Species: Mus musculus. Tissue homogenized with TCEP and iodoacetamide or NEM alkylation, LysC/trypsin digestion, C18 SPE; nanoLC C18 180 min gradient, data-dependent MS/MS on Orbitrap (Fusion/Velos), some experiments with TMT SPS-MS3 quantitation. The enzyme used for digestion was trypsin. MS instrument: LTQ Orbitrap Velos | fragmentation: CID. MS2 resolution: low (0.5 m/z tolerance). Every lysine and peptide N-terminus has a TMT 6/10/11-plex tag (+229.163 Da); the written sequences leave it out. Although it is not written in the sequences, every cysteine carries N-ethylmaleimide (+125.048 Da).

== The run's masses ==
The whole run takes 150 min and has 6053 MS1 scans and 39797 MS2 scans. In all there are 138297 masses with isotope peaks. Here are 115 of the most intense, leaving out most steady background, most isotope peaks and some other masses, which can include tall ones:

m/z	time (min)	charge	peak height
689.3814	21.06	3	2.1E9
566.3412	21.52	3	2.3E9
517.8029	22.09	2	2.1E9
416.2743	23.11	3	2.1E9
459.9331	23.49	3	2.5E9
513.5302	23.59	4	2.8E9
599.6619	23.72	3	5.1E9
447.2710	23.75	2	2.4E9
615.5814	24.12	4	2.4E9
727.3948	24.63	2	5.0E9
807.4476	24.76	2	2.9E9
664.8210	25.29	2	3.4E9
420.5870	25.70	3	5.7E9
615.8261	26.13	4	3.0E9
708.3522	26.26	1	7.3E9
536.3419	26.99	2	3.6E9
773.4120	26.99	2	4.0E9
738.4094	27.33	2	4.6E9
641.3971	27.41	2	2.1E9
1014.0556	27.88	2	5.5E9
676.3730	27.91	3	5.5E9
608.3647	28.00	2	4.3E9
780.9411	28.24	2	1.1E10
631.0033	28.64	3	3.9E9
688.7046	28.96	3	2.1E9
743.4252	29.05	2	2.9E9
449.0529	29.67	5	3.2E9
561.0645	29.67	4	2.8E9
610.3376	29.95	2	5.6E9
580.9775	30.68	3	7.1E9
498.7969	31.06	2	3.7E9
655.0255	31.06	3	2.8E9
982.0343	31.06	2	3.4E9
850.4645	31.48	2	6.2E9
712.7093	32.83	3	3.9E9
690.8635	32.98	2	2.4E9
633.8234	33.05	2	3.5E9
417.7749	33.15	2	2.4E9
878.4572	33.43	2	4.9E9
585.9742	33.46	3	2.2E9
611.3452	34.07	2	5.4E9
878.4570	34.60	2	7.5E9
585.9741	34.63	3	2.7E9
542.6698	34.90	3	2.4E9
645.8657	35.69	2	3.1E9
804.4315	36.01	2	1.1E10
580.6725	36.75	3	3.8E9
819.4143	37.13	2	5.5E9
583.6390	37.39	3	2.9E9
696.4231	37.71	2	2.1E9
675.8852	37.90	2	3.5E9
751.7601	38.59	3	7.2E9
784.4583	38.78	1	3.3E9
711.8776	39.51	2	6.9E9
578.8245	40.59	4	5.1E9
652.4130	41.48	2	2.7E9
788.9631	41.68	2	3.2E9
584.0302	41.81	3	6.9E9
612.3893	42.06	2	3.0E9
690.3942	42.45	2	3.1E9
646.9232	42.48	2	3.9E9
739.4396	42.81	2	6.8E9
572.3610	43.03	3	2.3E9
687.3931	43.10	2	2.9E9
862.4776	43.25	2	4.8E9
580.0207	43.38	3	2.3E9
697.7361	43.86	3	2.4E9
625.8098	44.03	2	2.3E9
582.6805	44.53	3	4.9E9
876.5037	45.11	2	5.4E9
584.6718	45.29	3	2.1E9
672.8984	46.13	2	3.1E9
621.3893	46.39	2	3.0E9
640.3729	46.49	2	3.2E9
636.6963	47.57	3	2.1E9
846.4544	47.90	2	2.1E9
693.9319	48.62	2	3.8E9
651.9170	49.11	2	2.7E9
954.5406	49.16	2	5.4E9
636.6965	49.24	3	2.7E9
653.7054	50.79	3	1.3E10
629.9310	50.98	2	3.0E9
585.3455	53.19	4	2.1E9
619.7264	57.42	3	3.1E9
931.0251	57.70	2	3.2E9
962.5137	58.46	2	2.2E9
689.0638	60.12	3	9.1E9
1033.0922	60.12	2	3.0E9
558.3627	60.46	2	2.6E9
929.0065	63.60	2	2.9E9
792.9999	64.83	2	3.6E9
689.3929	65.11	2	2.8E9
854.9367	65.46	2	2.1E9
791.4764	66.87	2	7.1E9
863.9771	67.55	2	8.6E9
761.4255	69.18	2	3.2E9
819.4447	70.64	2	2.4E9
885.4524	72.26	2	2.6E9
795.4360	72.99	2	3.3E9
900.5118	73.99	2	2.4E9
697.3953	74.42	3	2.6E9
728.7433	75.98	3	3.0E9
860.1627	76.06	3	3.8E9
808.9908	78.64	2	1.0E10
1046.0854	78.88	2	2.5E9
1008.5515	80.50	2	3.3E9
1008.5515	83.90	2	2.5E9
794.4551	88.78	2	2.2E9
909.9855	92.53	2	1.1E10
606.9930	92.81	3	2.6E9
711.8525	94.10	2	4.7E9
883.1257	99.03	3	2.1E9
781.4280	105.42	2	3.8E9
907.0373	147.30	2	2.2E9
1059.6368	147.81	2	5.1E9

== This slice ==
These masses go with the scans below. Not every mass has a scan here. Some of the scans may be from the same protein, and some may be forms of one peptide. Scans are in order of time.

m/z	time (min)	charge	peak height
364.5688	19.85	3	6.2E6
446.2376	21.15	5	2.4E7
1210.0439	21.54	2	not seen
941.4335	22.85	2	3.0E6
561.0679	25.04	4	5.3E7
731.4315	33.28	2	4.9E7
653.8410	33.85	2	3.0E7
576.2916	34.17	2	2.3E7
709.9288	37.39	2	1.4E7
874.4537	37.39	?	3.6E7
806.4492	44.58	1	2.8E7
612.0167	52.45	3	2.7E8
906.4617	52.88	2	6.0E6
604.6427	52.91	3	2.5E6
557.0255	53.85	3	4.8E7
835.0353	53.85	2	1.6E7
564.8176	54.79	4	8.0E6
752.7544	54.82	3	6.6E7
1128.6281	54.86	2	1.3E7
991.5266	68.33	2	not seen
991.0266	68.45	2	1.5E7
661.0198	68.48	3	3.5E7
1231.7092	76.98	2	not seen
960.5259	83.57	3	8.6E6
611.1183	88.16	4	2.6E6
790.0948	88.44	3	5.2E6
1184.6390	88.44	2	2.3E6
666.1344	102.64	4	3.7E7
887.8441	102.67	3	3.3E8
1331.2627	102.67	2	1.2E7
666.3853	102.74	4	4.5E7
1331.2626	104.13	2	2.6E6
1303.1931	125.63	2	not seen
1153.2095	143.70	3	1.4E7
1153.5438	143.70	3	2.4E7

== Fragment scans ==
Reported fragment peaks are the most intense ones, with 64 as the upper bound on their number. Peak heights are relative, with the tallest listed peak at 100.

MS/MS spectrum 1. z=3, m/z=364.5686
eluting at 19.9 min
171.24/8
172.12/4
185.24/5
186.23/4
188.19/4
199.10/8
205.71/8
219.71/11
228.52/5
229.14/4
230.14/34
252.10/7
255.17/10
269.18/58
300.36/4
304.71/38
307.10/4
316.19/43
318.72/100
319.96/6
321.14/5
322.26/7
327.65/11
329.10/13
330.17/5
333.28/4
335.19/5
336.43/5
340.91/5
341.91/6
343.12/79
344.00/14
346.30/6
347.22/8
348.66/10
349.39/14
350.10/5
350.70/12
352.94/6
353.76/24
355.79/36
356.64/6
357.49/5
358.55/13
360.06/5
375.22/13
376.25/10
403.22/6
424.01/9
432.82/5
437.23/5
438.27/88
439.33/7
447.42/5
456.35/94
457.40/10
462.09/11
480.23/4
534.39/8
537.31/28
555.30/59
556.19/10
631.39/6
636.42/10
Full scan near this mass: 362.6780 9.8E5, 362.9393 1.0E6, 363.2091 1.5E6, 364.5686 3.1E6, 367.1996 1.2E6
Annotation: 343.12: y(3), 456.35: y(4), 555.30: y(5), 327.65: y(6)²⁺, 438.27: b(2), 537.31: b(3), 269.18: b(3)²⁺, 636.42: b(4), 318.72: b(4)²⁺, 375.22: b(5)²⁺, 424.01: b(6)²⁺, 358.55: precursor-H2O³⁺, 439.33: b(2) 13C, 457.40: y(4) 13C, 556.19: y(5) 13C
Candidates:
1. AHVVLPAR - probable, 95%

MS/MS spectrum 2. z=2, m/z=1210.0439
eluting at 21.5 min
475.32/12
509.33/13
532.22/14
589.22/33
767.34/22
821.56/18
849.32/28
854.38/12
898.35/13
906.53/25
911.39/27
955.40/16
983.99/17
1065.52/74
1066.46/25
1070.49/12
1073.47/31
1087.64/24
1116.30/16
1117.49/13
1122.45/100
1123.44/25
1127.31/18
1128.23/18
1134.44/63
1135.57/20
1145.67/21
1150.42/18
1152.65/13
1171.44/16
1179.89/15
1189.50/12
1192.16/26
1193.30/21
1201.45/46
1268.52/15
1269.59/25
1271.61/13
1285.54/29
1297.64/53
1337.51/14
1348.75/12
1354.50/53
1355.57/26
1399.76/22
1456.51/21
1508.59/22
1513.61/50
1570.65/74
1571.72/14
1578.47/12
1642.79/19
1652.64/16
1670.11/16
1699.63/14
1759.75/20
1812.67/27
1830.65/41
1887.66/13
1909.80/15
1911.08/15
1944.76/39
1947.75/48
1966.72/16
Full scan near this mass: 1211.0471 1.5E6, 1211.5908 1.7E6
Annotation: 509.33: y(5), 767.34: y(9), 854.38: y(10), 911.39: y(11), 1065.52: y(13), 1122.45: y(14), 1285.54: y(15), 1456.51: y(17), 1513.61: y(18), 1570.65: y(19), 1830.65: y(21), 1887.66: y(22), 1944.76: y(23), 475.32: b(2), 532.22: b(3), 589.22: b(4), 849.32: b(6), 906.53: b(7), 1134.44: b(10), 1297.64: b(11), 1354.50: b(12), 1508.59: b(14), 1652.64: b(16), 1268.52: y(15)-NH3, 1337.51: b(12)-NH3, 1269.59: a(11), 1066.46: y(13) 13C, 1123.44: y(14) 13C, 1135.57: b(10) 13C, 1355.57: b(12) 13C, 1571.72: y(19) 13C
Candidates:
1. NMGGPYGGGNYGPGGSGGSGGYGGR - secure, 99%

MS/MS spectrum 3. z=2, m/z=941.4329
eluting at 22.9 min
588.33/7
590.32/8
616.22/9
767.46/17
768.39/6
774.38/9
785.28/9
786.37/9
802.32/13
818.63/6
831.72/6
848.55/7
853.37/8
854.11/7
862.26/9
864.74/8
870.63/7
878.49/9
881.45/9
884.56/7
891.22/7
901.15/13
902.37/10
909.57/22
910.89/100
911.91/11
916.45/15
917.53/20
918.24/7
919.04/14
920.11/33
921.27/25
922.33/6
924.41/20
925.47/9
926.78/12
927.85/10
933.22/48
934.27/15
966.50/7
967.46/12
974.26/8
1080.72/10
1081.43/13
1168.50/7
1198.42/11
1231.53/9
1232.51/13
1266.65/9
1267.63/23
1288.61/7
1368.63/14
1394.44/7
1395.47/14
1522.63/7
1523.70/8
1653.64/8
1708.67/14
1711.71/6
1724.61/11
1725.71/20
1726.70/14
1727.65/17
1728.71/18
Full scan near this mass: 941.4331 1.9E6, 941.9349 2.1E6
Annotation: 909.57: y(8), 966.50: y(9), 1080.72: y(10), 1266.65: y(11), 616.22: b(3), 802.32: b(4), 916.45: b(5), 1231.53: b(9), 1394.44: b(10), 1522.63: b(11), 588.33: a(3), 774.38: a(4)
Candidates:
1. GCTWNGGSNYQANR - probable, 90%

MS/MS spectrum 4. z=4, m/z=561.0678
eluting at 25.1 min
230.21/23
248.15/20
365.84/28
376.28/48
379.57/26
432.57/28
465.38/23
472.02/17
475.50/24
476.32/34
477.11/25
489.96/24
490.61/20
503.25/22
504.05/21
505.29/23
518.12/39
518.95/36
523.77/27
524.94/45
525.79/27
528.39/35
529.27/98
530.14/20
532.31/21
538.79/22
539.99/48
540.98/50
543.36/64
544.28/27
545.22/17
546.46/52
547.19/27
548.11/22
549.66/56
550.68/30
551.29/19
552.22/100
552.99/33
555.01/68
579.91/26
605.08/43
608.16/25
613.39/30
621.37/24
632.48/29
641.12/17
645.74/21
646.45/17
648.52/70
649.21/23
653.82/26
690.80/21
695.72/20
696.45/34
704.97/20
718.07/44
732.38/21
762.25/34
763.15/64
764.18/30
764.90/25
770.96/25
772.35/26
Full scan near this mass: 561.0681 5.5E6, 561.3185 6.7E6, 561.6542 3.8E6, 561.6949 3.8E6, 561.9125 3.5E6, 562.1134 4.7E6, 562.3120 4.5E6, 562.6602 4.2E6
Annotation: no ion series assigned
Candidates: unknown

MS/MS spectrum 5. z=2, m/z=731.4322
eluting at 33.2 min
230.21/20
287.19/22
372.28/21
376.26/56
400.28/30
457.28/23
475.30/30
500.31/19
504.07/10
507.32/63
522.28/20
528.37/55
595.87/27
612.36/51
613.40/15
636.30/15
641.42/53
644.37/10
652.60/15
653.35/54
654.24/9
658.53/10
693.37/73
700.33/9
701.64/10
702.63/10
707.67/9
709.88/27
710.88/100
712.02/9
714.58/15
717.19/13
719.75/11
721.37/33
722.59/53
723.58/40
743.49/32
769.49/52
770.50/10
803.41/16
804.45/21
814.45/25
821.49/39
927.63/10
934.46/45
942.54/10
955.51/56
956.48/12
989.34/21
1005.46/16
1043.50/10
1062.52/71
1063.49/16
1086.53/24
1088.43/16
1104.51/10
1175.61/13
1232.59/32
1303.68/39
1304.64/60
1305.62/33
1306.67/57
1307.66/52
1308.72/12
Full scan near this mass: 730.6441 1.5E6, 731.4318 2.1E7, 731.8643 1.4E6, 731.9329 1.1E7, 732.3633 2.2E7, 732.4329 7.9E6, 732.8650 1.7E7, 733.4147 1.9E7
Annotation: 376.26: y(1), 507.32: y(2), 636.30: y(3), 693.37: y(4), 821.49: y(5), 934.46: y(6), 1005.46: y(7), 1062.52: y(8), 1175.61: y(9), 287.19: b(1), 400.28: b(2), 457.28: b(3), 528.37: b(4), 641.42: b(5), 769.49: b(6), 955.51: b(8), 1086.53: b(9), 803.41: y(5)-H2O, 804.45: y(5)-NH3, 372.28: a(2), 500.31: a(4), 722.59: precursor-H2O²⁺, 770.50: b(6) 13C, 956.48: b(8) 13C, 1063.49: y(8) 13C
Candidates:
1. GIGALQGEMK - secure, 99%

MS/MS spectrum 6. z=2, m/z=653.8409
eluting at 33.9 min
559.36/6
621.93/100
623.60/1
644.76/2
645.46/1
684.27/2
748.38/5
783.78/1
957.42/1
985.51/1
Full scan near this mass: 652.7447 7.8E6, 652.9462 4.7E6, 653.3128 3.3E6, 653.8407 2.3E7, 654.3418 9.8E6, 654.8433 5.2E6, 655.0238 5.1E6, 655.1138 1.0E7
Annotation: 748.38: y(5), 559.36: b(3), 985.51: b(6), 644.76: precursor-H2O²⁺
Candidates:
1. LTDCVVM(ox)R - probable, 90%

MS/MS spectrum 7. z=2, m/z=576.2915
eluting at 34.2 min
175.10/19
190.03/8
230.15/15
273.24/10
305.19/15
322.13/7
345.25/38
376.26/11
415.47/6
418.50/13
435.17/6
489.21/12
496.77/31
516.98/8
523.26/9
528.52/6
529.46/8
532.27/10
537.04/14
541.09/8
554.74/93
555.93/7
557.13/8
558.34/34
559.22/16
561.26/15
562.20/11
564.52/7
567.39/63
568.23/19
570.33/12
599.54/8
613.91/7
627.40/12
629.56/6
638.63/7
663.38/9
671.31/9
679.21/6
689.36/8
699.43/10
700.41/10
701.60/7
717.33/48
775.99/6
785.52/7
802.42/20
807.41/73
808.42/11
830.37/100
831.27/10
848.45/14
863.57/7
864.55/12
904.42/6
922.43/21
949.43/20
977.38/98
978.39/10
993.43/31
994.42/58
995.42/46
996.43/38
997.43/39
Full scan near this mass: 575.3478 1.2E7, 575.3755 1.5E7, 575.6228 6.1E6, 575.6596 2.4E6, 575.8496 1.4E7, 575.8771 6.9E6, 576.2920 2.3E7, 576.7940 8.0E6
Annotation: 175.10: y(1), 322.13: y(2), 435.17: y(3), 663.38: y(4), 807.41: y(6), 345.25: b(1), 489.21: b(3), 717.33: b(4), 830.37: b(5), 977.38: b(6), 305.19: y(2)-NH3, 689.36: a(4), 802.42: a(5), 949.43: a(6), 567.39: precursor-H2O²⁺, 808.42: y(6) 13C, 831.27: b(5) 13C, 978.39: b(6) 13C
Candidates:
1. DGSCLFR - secure, 98%

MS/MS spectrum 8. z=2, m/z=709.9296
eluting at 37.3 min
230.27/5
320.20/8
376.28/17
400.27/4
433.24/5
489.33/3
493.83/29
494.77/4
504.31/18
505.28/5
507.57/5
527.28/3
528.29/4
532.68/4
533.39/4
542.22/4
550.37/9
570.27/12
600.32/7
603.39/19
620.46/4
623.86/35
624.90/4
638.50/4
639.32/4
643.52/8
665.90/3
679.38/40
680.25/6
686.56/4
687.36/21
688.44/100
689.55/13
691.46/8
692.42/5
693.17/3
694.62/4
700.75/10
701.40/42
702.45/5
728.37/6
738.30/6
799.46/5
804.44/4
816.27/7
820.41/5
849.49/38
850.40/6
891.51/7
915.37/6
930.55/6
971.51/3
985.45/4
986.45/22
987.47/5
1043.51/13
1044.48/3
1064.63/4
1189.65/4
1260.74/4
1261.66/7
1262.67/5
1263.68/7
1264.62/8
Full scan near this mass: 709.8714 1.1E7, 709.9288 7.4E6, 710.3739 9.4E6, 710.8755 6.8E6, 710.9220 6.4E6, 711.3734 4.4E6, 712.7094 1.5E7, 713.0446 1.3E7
Annotation: 376.28: y(1), 489.33: y(2), 620.46: y(3), 691.46: y(4), 820.41: y(5), 891.51: y(6), 400.27: b(2), 528.29: b(3), 728.37: b(5), 799.46: b(6), 930.55: b(7), 1043.51: b(8), 603.39: y(3)-NH3, 701.40: precursor-H2O²⁺, 1044.48: b(8) 13C
Candidates:
1. GLQAEAMLK - secure, 99%

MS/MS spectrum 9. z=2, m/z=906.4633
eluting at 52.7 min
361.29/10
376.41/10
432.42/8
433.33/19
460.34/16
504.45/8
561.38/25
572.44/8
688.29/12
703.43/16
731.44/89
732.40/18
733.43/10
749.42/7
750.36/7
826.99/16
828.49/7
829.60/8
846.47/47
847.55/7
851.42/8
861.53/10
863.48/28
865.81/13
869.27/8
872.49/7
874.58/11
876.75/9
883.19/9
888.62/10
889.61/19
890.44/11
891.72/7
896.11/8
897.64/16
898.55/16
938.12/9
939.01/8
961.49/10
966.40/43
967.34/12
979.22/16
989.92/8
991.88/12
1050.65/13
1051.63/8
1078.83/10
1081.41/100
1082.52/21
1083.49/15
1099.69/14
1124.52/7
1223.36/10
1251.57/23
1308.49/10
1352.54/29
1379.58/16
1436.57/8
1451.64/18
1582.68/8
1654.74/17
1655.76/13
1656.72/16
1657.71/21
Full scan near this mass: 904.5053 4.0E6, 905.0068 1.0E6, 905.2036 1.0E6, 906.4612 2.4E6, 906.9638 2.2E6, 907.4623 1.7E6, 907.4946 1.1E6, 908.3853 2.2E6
Annotation: 433.33: y(2), 504.45: y(3), 561.38: y(4), 731.44: y(6), 846.47: y(7), 961.49: y(8), 1124.52: y(9), 1352.54: y(10), 1451.64: y(11), 361.29: b(1), 460.34: b(2), 688.29: b(3), 851.42: b(4), 966.40: b(5), 1081.41: b(6), 1251.57: b(8), 1308.49: b(9), 1379.58: b(10), 1436.57: b(11), 828.49: y(7)-H2O, 432.42: a(2), 897.64: precursor-H2O²⁺, 732.40: y(6) 13C, 847.55: y(7) 13C, 967.34: b(5) 13C, 1082.52: b(6) 13C
Candidates:
1. MVCYDDGLGAGK - secure, 99%

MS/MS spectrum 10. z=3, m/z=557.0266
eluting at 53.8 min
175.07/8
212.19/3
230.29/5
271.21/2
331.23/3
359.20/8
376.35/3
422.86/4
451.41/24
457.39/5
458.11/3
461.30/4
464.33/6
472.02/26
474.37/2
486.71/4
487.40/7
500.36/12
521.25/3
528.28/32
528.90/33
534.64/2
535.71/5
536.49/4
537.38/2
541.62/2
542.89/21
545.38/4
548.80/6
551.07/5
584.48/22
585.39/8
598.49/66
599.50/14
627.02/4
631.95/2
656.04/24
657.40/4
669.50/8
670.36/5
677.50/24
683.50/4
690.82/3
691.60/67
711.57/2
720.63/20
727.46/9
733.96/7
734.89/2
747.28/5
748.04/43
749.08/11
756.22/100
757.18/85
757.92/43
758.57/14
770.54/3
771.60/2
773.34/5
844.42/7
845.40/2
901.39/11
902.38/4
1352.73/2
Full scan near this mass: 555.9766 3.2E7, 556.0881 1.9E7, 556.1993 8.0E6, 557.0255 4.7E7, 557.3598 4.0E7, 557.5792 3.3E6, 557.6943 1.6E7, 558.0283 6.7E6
Annotation: 175.07: y(1), 474.37: y(3), 727.46: y(6), 542.89: y(7)²⁺, 656.04: y(9)²⁺, 359.20: b(1), 472.02: b(4)²⁺, 500.36: b(5)²⁺, 548.80: b(6)²⁺, 598.49: b(7)²⁺, 691.60: b(8)²⁺, 748.04: b(9)²⁺, 271.21: y(2)-NH3, 331.23: a(1)
Candidates:
1. ELIKGPVWLR - secure, 99%

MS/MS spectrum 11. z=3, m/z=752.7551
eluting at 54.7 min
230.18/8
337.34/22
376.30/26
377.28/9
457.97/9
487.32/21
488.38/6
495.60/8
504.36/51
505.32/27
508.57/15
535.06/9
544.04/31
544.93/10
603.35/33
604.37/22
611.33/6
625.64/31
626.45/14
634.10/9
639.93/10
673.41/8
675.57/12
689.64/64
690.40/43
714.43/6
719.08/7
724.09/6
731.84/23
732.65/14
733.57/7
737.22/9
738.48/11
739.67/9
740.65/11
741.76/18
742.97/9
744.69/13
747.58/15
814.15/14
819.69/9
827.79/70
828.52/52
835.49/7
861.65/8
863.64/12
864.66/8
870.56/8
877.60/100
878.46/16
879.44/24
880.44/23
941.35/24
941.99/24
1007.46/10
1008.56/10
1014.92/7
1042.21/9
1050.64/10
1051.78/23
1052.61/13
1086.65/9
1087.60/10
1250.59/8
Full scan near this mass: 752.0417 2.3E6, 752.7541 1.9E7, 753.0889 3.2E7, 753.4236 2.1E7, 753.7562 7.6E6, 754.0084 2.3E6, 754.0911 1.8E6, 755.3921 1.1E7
Annotation: 376.30: y(1), 504.36: y(2), 603.35: y(3), 879.44: y(5), 1007.46: y(6), 673.41: b(4), 337.34: b(4)²⁺, 457.97: b(6)²⁺, 508.57: b(7)²⁺, 1086.65: b(8), 544.04: b(8)²⁺, 625.64: b(9)²⁺, 689.64: b(10)²⁺, 827.79: b(12)²⁺, 941.35: b(14)²⁺, 487.32: y(2)-NH3, 377.28: y(1) 13C, 488.38: y(2)-NH3 13C
Candidates:
1. ARTDLQTAYQEFVQK - secure, 98%

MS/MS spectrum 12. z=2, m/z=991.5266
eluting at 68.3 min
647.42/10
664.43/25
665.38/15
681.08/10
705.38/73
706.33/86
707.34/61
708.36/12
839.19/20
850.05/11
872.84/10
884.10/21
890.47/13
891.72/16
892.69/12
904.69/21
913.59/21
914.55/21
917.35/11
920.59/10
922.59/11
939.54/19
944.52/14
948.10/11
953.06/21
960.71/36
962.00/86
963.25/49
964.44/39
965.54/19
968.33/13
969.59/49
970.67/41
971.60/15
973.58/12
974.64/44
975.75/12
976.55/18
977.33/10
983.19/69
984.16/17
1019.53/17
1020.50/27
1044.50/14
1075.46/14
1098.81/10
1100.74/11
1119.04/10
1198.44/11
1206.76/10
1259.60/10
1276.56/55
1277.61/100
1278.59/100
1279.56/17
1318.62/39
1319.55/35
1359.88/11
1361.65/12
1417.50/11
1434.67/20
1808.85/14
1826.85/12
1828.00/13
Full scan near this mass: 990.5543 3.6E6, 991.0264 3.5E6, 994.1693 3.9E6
Annotation: 706.33: y(6), 1318.62: y(12), 664.43: b(3), 890.47: b(5), 1019.53: b(6), 1276.56: b(9), 1075.46: y(10)-NH3, 647.42: b(3)-NH3, 1259.60: b(9)-NH3, 1319.55: y(12) 13C
Candidates:
1. YRDLIEAADTIGQ(deam)MR - outside chance, 35%
2. YRDLIEAADTIGQMR as its M+1 isotope - outside chance, 10%
3. anything else - uncertain, 55%
Either deamidation, or the instrument picked a heavier isotope.

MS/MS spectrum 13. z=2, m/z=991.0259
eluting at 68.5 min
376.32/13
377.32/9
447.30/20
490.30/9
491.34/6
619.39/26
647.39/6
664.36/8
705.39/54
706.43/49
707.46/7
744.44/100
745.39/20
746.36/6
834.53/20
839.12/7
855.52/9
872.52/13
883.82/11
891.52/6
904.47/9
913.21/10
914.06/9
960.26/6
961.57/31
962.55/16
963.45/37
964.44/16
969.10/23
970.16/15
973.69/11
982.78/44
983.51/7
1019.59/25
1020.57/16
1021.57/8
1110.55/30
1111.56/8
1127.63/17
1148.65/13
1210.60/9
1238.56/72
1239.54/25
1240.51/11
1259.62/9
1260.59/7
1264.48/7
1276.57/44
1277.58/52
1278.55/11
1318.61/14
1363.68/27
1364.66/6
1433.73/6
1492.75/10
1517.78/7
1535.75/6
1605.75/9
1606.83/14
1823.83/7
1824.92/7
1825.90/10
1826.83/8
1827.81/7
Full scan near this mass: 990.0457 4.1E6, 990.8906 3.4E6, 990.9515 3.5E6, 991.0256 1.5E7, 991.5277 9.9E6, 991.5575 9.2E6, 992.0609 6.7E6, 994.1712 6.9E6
Annotation: 705.39: y(6), 891.52: y(8), 664.36: b(3), 1019.59: b(6), 1276.57: b(9), 647.39: b(3)-NH3, 872.52: b(5)-H2O, 1259.62: b(9)-NH3, 1020.57: b(6) 13C, 1260.59: b(9)-NH3 13C
Candidates:
1. YRDLIEAADTIGQMR - probable, 90%

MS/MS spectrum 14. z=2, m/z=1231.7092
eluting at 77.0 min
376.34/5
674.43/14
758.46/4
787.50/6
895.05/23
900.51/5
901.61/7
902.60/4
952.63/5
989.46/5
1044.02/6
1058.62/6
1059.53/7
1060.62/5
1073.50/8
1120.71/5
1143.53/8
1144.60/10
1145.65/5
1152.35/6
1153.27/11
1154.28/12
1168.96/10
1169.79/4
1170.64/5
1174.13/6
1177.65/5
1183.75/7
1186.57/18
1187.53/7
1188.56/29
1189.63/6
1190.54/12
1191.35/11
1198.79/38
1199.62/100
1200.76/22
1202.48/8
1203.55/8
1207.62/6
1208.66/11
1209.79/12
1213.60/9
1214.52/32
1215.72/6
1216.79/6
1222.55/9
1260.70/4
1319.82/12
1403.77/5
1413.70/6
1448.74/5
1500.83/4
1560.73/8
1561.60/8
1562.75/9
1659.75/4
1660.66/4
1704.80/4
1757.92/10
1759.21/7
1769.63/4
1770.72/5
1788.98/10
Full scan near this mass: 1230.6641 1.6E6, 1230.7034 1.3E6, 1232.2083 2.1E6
Annotation: 376.34: y(1), 1319.82: y(7), 1448.74: y(8), 1562.75: y(9), 1788.98: y(11), 895.05: y(11)²⁺, 952.63: y(12)²⁺, 1073.50: y(14)²⁺, 674.43: b(4), 787.50: b(5), 900.51: b(6), 1143.53: b(8), 1500.83: b(9), 1757.92: b(11), 1044.02: b(14)²⁺, 1222.55: precursor-H2O²⁺
Candidates:
1. SLEDLLNEKQESLEK - secure, 99%

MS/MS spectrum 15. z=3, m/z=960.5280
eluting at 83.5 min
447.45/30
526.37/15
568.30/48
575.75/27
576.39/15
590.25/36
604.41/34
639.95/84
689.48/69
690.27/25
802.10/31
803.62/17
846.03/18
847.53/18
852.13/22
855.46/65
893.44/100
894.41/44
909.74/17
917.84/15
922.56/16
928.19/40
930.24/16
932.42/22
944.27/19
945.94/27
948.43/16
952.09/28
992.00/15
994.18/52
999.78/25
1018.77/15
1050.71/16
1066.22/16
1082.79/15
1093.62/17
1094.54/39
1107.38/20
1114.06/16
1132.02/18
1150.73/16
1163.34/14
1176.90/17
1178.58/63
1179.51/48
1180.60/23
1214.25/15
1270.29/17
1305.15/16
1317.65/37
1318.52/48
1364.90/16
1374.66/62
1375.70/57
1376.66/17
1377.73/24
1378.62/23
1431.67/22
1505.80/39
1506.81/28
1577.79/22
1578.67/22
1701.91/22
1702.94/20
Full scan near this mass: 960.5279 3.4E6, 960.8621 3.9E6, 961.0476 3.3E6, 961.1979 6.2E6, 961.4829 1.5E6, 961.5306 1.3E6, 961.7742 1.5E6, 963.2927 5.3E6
Annotation: 568.30: y(5), 893.44: y(8), 447.45: y(8)²⁺, 1178.58: y(11), 590.25: y(11)²⁺, 1374.66: y(13), 1176.90: y(25)²⁺, 855.46: b(8), 1150.73: b(11), 604.41: b(12)²⁺, 1377.73: b(14), 689.48: b(14)²⁺, 1505.80: b(15), 802.10: b(16)²⁺, 1701.91: b(17), 994.18: b(20)²⁺, 1305.15: b(26)²⁺, 894.41: y(8) 13C, 1179.51: y(11) 13C, 1375.70: y(13) 13C, 1378.62: b(14) 13C, 1506.81: b(15) 13C, 1702.94: b(17) 13C
Candidates:
1. AVQGGAAAPVVGAVQPVPGMPPMPQAPR - probable, 90%

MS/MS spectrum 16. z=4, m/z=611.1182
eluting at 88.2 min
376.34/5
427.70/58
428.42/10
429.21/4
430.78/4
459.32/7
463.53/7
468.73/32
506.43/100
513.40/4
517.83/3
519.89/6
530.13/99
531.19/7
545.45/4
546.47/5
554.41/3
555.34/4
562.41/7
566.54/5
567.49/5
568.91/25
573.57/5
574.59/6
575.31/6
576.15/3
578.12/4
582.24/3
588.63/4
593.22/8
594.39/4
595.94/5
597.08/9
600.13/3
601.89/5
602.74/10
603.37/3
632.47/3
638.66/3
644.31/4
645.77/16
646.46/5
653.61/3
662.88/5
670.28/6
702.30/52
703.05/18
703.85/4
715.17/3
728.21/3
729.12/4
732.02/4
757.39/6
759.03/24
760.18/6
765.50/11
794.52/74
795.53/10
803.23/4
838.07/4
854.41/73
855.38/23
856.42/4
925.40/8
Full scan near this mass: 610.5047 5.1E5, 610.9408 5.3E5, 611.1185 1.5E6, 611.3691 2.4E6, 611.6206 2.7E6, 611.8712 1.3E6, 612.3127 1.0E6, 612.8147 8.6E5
Annotation: 757.39: y(6), 854.41: y(7), 427.70: y(7)²⁺, 925.40: y(8), 568.91: b(6)²⁺, 645.77: b(8)²⁺, 702.30: b(9)²⁺, 759.03: b(10)²⁺, 794.52: b(11)²⁺, 855.38: y(7) 13C
Candidates:
1. KPNLPQPGILAPPWLEGR - probable, 90%

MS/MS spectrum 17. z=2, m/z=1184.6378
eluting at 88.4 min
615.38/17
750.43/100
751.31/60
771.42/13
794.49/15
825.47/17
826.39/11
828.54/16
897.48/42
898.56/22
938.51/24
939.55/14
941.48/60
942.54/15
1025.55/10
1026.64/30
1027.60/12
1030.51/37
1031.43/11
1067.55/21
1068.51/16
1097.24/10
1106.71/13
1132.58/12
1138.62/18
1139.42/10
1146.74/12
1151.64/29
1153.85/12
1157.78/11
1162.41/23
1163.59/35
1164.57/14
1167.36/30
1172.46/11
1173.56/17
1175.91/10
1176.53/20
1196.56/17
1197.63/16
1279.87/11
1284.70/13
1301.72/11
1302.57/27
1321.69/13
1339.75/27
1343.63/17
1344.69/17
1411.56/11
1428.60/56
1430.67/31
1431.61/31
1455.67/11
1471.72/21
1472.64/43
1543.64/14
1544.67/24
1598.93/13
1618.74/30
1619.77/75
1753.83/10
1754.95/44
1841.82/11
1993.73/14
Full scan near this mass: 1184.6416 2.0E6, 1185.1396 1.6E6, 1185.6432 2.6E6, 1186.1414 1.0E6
Annotation: 750.43: y(4), 897.48: y(5), 1025.55: y(6), 1172.46: y(7), 1301.72: y(8), 1430.67: y(9), 1543.64: y(10), 1753.83: y(12), 1026.64: y(15)²⁺, 615.38: b(4), 825.47: b(6), 938.51: b(7), 1067.55: b(8), 1196.56: b(9), 1343.63: b(10), 1471.72: b(11), 1618.74: b(12), 1175.91: precursor-H2O²⁺, 751.31: y(4) 13C, 826.39: b(6) 13C, 898.56: y(5) 13C, 939.55: b(7) 13C, 1068.51: b(8) 13C, 1344.69: b(10) 13C, 1431.61: y(9) 13C
Candidates:
1. SPNSPIIEEFQFPYNK - secure, 99%

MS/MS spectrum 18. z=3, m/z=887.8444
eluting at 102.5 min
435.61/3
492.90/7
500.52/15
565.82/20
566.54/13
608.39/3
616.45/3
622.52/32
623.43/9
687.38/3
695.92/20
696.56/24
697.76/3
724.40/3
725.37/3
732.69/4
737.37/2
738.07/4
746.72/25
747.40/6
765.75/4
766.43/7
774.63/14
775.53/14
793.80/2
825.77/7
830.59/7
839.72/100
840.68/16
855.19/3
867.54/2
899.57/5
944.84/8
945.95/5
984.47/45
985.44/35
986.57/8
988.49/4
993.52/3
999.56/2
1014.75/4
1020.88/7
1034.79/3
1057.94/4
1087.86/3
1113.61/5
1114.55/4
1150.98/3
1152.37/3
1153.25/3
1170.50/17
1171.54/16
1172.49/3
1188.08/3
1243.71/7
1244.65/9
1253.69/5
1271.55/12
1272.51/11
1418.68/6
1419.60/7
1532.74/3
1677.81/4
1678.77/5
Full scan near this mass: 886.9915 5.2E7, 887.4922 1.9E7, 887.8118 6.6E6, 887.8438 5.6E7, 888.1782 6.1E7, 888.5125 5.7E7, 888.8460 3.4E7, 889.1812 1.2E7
Annotation: 616.45: y(5), 687.38: y(6), 984.47: y(9), 492.90: y(9)²⁺, 1170.50: y(11), 1271.55: y(12), 1418.68: y(13), 999.56: b(5), 500.52: b(5)²⁺, 565.82: b(6)²⁺, 1243.71: b(7), 622.52: b(7)²⁺, 695.92: b(8)²⁺, 746.72: b(9)²⁺, 1677.81: b(11), 839.72: b(11)²⁺, 944.84: b(13)²⁺, 1244.65: b(19)²⁺, 774.63: y(7) or b(10)²⁺, 985.44: y(9) 13C, 1272.51: y(12) 13C
Candidates:
1. KVALEMLFTGEPISAQEALR - secure, 99%

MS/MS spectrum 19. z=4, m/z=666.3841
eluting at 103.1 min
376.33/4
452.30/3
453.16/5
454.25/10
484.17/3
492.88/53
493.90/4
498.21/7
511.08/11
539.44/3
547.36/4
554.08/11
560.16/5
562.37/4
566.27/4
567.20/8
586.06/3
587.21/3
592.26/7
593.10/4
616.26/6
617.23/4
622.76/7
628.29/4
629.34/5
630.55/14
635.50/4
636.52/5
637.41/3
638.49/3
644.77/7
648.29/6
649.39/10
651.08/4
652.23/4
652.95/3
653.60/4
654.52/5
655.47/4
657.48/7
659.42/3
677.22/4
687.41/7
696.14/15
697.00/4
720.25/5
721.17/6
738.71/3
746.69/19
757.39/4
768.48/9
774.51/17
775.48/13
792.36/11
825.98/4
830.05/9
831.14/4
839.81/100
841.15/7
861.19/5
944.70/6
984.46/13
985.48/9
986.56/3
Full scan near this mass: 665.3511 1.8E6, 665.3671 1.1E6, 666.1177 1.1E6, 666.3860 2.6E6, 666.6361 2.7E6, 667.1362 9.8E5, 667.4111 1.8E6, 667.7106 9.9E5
Annotation: 687.41: y(6), 774.51: y(7), 984.46: y(9), 492.88: y(9)²⁺, 696.14: b(8)²⁺, 746.69: b(9)²⁺, 839.81: b(11)²⁺, 985.48: y(9) 13C
Candidates:
1. KVALEMLFTGEPISAQEALR as its M+1 isotope - secure, 99%

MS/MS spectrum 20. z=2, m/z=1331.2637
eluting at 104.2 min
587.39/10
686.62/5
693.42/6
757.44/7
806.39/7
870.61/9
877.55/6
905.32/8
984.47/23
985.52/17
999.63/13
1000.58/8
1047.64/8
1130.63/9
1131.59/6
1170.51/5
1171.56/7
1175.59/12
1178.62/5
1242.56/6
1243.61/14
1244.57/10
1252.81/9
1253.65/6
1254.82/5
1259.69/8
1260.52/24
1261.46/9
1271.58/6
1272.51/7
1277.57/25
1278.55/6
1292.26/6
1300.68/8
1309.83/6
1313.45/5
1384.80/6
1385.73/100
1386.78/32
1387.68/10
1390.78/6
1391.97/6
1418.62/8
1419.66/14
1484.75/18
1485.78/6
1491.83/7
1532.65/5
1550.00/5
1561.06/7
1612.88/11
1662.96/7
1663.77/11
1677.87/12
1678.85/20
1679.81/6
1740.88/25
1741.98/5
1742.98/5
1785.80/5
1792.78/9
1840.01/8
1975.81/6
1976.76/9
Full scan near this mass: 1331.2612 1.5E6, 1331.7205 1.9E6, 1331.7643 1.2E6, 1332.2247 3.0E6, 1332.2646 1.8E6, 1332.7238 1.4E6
Same neutral mass as scan 18, in a different charge state, but 2 min later. The peaks in common include scan 18's b(5), b(7), b(11), y(9), y(11), y(12) and y(13).
Annotation: 984.47: y(9), 1170.51: y(11), 1271.58: y(12), 1418.62: y(13), 1975.81: y(18), 587.39: b(1), 686.62: b(2), 757.44: b(3), 870.61: b(4), 999.63: b(5), 1130.63: b(6), 1243.61: b(7), 1390.78: b(8), 1491.83: b(9), 1677.87: b(11), 985.52: y(9) 13C, 1000.58: b(5) 13C, 1131.59: b(6) 13C, 1244.57: b(7) 13C, 1391.97: b(8) 13C
Candidates:
1. KVALEMLFTGEPISAQEALR - secure, 99%

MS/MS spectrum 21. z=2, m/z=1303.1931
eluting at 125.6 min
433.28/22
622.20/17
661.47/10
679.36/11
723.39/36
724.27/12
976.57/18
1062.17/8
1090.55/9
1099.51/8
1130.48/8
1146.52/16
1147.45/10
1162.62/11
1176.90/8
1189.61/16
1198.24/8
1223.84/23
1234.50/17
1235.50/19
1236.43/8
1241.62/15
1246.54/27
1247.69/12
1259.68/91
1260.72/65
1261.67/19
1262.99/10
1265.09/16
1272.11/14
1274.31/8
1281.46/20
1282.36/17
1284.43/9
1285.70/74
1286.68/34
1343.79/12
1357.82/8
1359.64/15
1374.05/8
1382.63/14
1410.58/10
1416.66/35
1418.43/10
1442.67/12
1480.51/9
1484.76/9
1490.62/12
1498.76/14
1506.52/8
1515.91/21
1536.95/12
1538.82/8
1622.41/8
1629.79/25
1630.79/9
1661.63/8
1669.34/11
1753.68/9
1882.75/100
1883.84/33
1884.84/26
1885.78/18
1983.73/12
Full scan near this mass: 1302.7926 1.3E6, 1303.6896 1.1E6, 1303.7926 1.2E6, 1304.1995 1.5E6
Annotation: 1099.51: y(10), 1416.66: y(13), 1515.91: y(14), 1629.79: y(15), 1882.75: y(18), 1983.73: y(19), 622.20: b(4), 723.39: b(5), 976.57: b(8), 1090.55: b(9), 1189.61: b(10), 1498.76: y(14)-NH3, 1246.54: y(11) or b(11), 1359.64: y(12) or b(12), 724.27: b(5) 13C, 1630.79: y(15) 13C, 1883.84: y(18) 13C
Candidates:
1. SSFATPGVNVGLFCSTPAVALGR - probable, 90%

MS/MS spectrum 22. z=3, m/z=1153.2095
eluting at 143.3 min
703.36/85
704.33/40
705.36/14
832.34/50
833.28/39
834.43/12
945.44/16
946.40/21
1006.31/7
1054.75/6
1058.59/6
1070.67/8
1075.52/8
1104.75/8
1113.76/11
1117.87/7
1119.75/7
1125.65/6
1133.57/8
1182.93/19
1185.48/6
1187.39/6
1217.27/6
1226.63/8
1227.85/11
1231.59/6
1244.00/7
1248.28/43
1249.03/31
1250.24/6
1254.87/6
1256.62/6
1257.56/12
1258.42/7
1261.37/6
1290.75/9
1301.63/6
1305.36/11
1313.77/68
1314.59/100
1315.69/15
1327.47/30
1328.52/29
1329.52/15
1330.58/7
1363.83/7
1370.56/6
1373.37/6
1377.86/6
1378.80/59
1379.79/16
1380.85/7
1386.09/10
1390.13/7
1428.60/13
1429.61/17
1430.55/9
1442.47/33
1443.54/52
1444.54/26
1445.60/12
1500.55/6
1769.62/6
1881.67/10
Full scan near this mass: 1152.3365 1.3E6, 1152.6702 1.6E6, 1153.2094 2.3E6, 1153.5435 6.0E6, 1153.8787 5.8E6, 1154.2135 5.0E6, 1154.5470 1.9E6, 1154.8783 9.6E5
Annotation: 703.36: y(6), 832.34: y(7), 945.44: y(8), 1058.59: y(9), 1231.59: y(22)²⁺, 1125.65: b(7), 1256.62: b(8), 1327.47: b(9), 1442.47: b(10), 1113.76: b(17)²⁺, 1257.56: b(20)²⁺, 1313.77: b(21)²⁺, 1301.63: y(12)-H2O, 1248.28: b(20)-H2O²⁺, 704.33: y(6) 13C, 1328.52: b(9) 13C
Candidates:
1. TQQFFDEMADPDLLEESSSLLEPNEMGR - probable, 90%

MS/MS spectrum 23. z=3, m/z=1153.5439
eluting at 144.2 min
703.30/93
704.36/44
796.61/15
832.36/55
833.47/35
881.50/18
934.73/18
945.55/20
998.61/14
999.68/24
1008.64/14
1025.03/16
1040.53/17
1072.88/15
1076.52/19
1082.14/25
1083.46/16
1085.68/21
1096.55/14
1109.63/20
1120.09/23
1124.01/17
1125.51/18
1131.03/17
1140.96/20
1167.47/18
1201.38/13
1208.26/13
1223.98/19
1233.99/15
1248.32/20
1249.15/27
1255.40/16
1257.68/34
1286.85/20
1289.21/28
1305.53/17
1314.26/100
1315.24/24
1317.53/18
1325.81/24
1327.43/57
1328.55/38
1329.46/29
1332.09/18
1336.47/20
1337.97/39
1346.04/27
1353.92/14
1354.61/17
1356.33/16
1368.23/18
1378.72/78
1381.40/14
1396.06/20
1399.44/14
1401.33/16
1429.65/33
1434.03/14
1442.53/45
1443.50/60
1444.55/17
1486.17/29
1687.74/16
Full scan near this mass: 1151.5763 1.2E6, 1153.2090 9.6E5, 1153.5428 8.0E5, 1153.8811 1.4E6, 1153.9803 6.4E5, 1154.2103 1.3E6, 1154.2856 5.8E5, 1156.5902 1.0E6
Annotation: 703.30: y(6), 832.36: y(7), 945.55: y(8), 1008.64: y(18)²⁺, 1167.47: y(21)²⁺, 1289.21: y(23)²⁺, 881.50: b(5), 1125.51: b(7), 1327.43: b(9), 1442.53: b(10), 1040.53: y(9)-H2O, 704.36: y(6) 13C, 833.47: y(7) 13C, 1328.55: b(9) 13C
Candidates:
1. TQQFFDEMADPDLLEESSSLLEPNEMGR as its M+1 isotope - favoured, 80%
2. anything else - outside chance, 20%

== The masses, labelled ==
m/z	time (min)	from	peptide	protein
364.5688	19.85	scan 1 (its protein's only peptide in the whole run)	AHVVLPAR	Poglut2 (rests on one peptide)
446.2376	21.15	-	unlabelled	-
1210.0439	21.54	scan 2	NMGGPYGGGNYGPGGSGGSGGYGGR	Hnrnpa2b1
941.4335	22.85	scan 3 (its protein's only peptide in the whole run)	GCTWNGGSNYQANR	Riok1 (rests on one peptide)
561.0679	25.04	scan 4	unlabelled	-
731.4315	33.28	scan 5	GIGALQGEMK	Cog1
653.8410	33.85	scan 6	LTDCVVM(ox)R	Hnrnpa2b1 (or a close relative)
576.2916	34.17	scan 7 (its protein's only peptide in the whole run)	DGSCLFR	Otud4 (rests on one peptide)
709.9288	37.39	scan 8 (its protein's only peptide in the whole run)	GLQAEAMLK	Gbp2 (rests on one peptide)
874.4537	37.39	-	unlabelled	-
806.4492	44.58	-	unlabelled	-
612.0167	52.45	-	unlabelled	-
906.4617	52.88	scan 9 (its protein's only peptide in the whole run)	MVCYDDGLGAGK	Itgb1bp1 (rests on one peptide)
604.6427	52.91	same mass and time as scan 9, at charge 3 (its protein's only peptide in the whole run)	MVCYDDGLGAGK	Itgb1bp1 (rests on one peptide)
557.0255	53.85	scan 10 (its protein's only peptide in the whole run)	ELIKGPVWLR	Mrpl51 (rests on one peptide)
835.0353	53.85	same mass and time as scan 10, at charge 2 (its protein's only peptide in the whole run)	ELIKGPVWLR	Mrpl51 (rests on one peptide)
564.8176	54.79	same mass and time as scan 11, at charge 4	ARTDLQTAYQEFVQK	Mtus1
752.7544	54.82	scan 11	ARTDLQTAYQEFVQK	Mtus1
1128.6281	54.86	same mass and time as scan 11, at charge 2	ARTDLQTAYQEFVQK	Mtus1
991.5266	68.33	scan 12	YRDLIEAADTIGQ(deam)MR (only a guess)	Cog1, if the peptide is right
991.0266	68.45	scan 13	YRDLIEAADTIGQMR	Cog1
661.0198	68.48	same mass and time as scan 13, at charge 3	YRDLIEAADTIGQMR	Cog1
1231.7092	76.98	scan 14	SLEDLLNEKQESLEK	Mtus1
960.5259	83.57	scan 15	AVQGGAAAPVVGAVQPVPGMPPMPQAPR	Snrpa
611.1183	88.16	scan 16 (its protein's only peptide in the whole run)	KPNLPQPGILAPPWLEGR	Tap2 (rests on one peptide)
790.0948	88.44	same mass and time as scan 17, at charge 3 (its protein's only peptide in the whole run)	SPNSPIIEEFQFPYNK	C1s2 (or a close relative) (rests on one peptide)
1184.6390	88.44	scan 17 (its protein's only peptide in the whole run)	SPNSPIIEEFQFPYNK	C1s2 (or a close relative) (rests on one peptide)
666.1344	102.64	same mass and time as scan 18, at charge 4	KVALEMLFTGEPISAQEALR	Echdc3
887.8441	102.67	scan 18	KVALEMLFTGEPISAQEALR	Echdc3
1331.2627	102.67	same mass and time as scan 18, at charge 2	KVALEMLFTGEPISAQEALR	Echdc3
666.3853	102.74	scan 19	KVALEMLFTGEPISAQEALR as its M+1 isotope	Echdc3
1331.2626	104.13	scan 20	KVALEMLFTGEPISAQEALR	Echdc3
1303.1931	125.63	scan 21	SSFATPGVNVGLFCSTPAVALGR	Echdc3
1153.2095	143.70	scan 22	TQQFFDEMADPDLLEESSSLLEPNEMGR	Atp6v0a1 (or a close relative)
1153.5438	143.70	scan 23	TQQFFDEMADPDLLEESSSLLEPNEMGR as its M+1 isotope (uncertain)	Atp6v0a1 (or a close relative), if the peptide is right

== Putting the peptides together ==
- Scans 2 and 6: 2 peptides of Heterogeneous nuclear ribonucleoproteins A2/B1 (Hnrnpa2b1, O88569). These scans cover residues 47-54 and 326-350 of its 353 residues. 1 of the peptides could also come from a close relative.
- Scans 5 and 13: 2 peptides of Conserved oligomeric Golgi complex subunit 1 (Cog1, Q9Z160). These scans cover residues 56-70 and 306-315 of its 980 residues. Scan 12 may belong here too.
- Scans 11 and 14: 2 peptides of Mitochondrial tumor suppressor 1 (Mtus1, A0A0R4J1L9). These scans cover residues 917-931 and 1023-1037 of its 1210 residues.
- Scans 18, 19, 20 and 21: 2 peptides of Enoyl-CoA hydratase domain-containing protein 3, mitochondrial (Echdc3, Q9D7J9). These scans cover residues 170-192 and 197-216 of its 300 residues.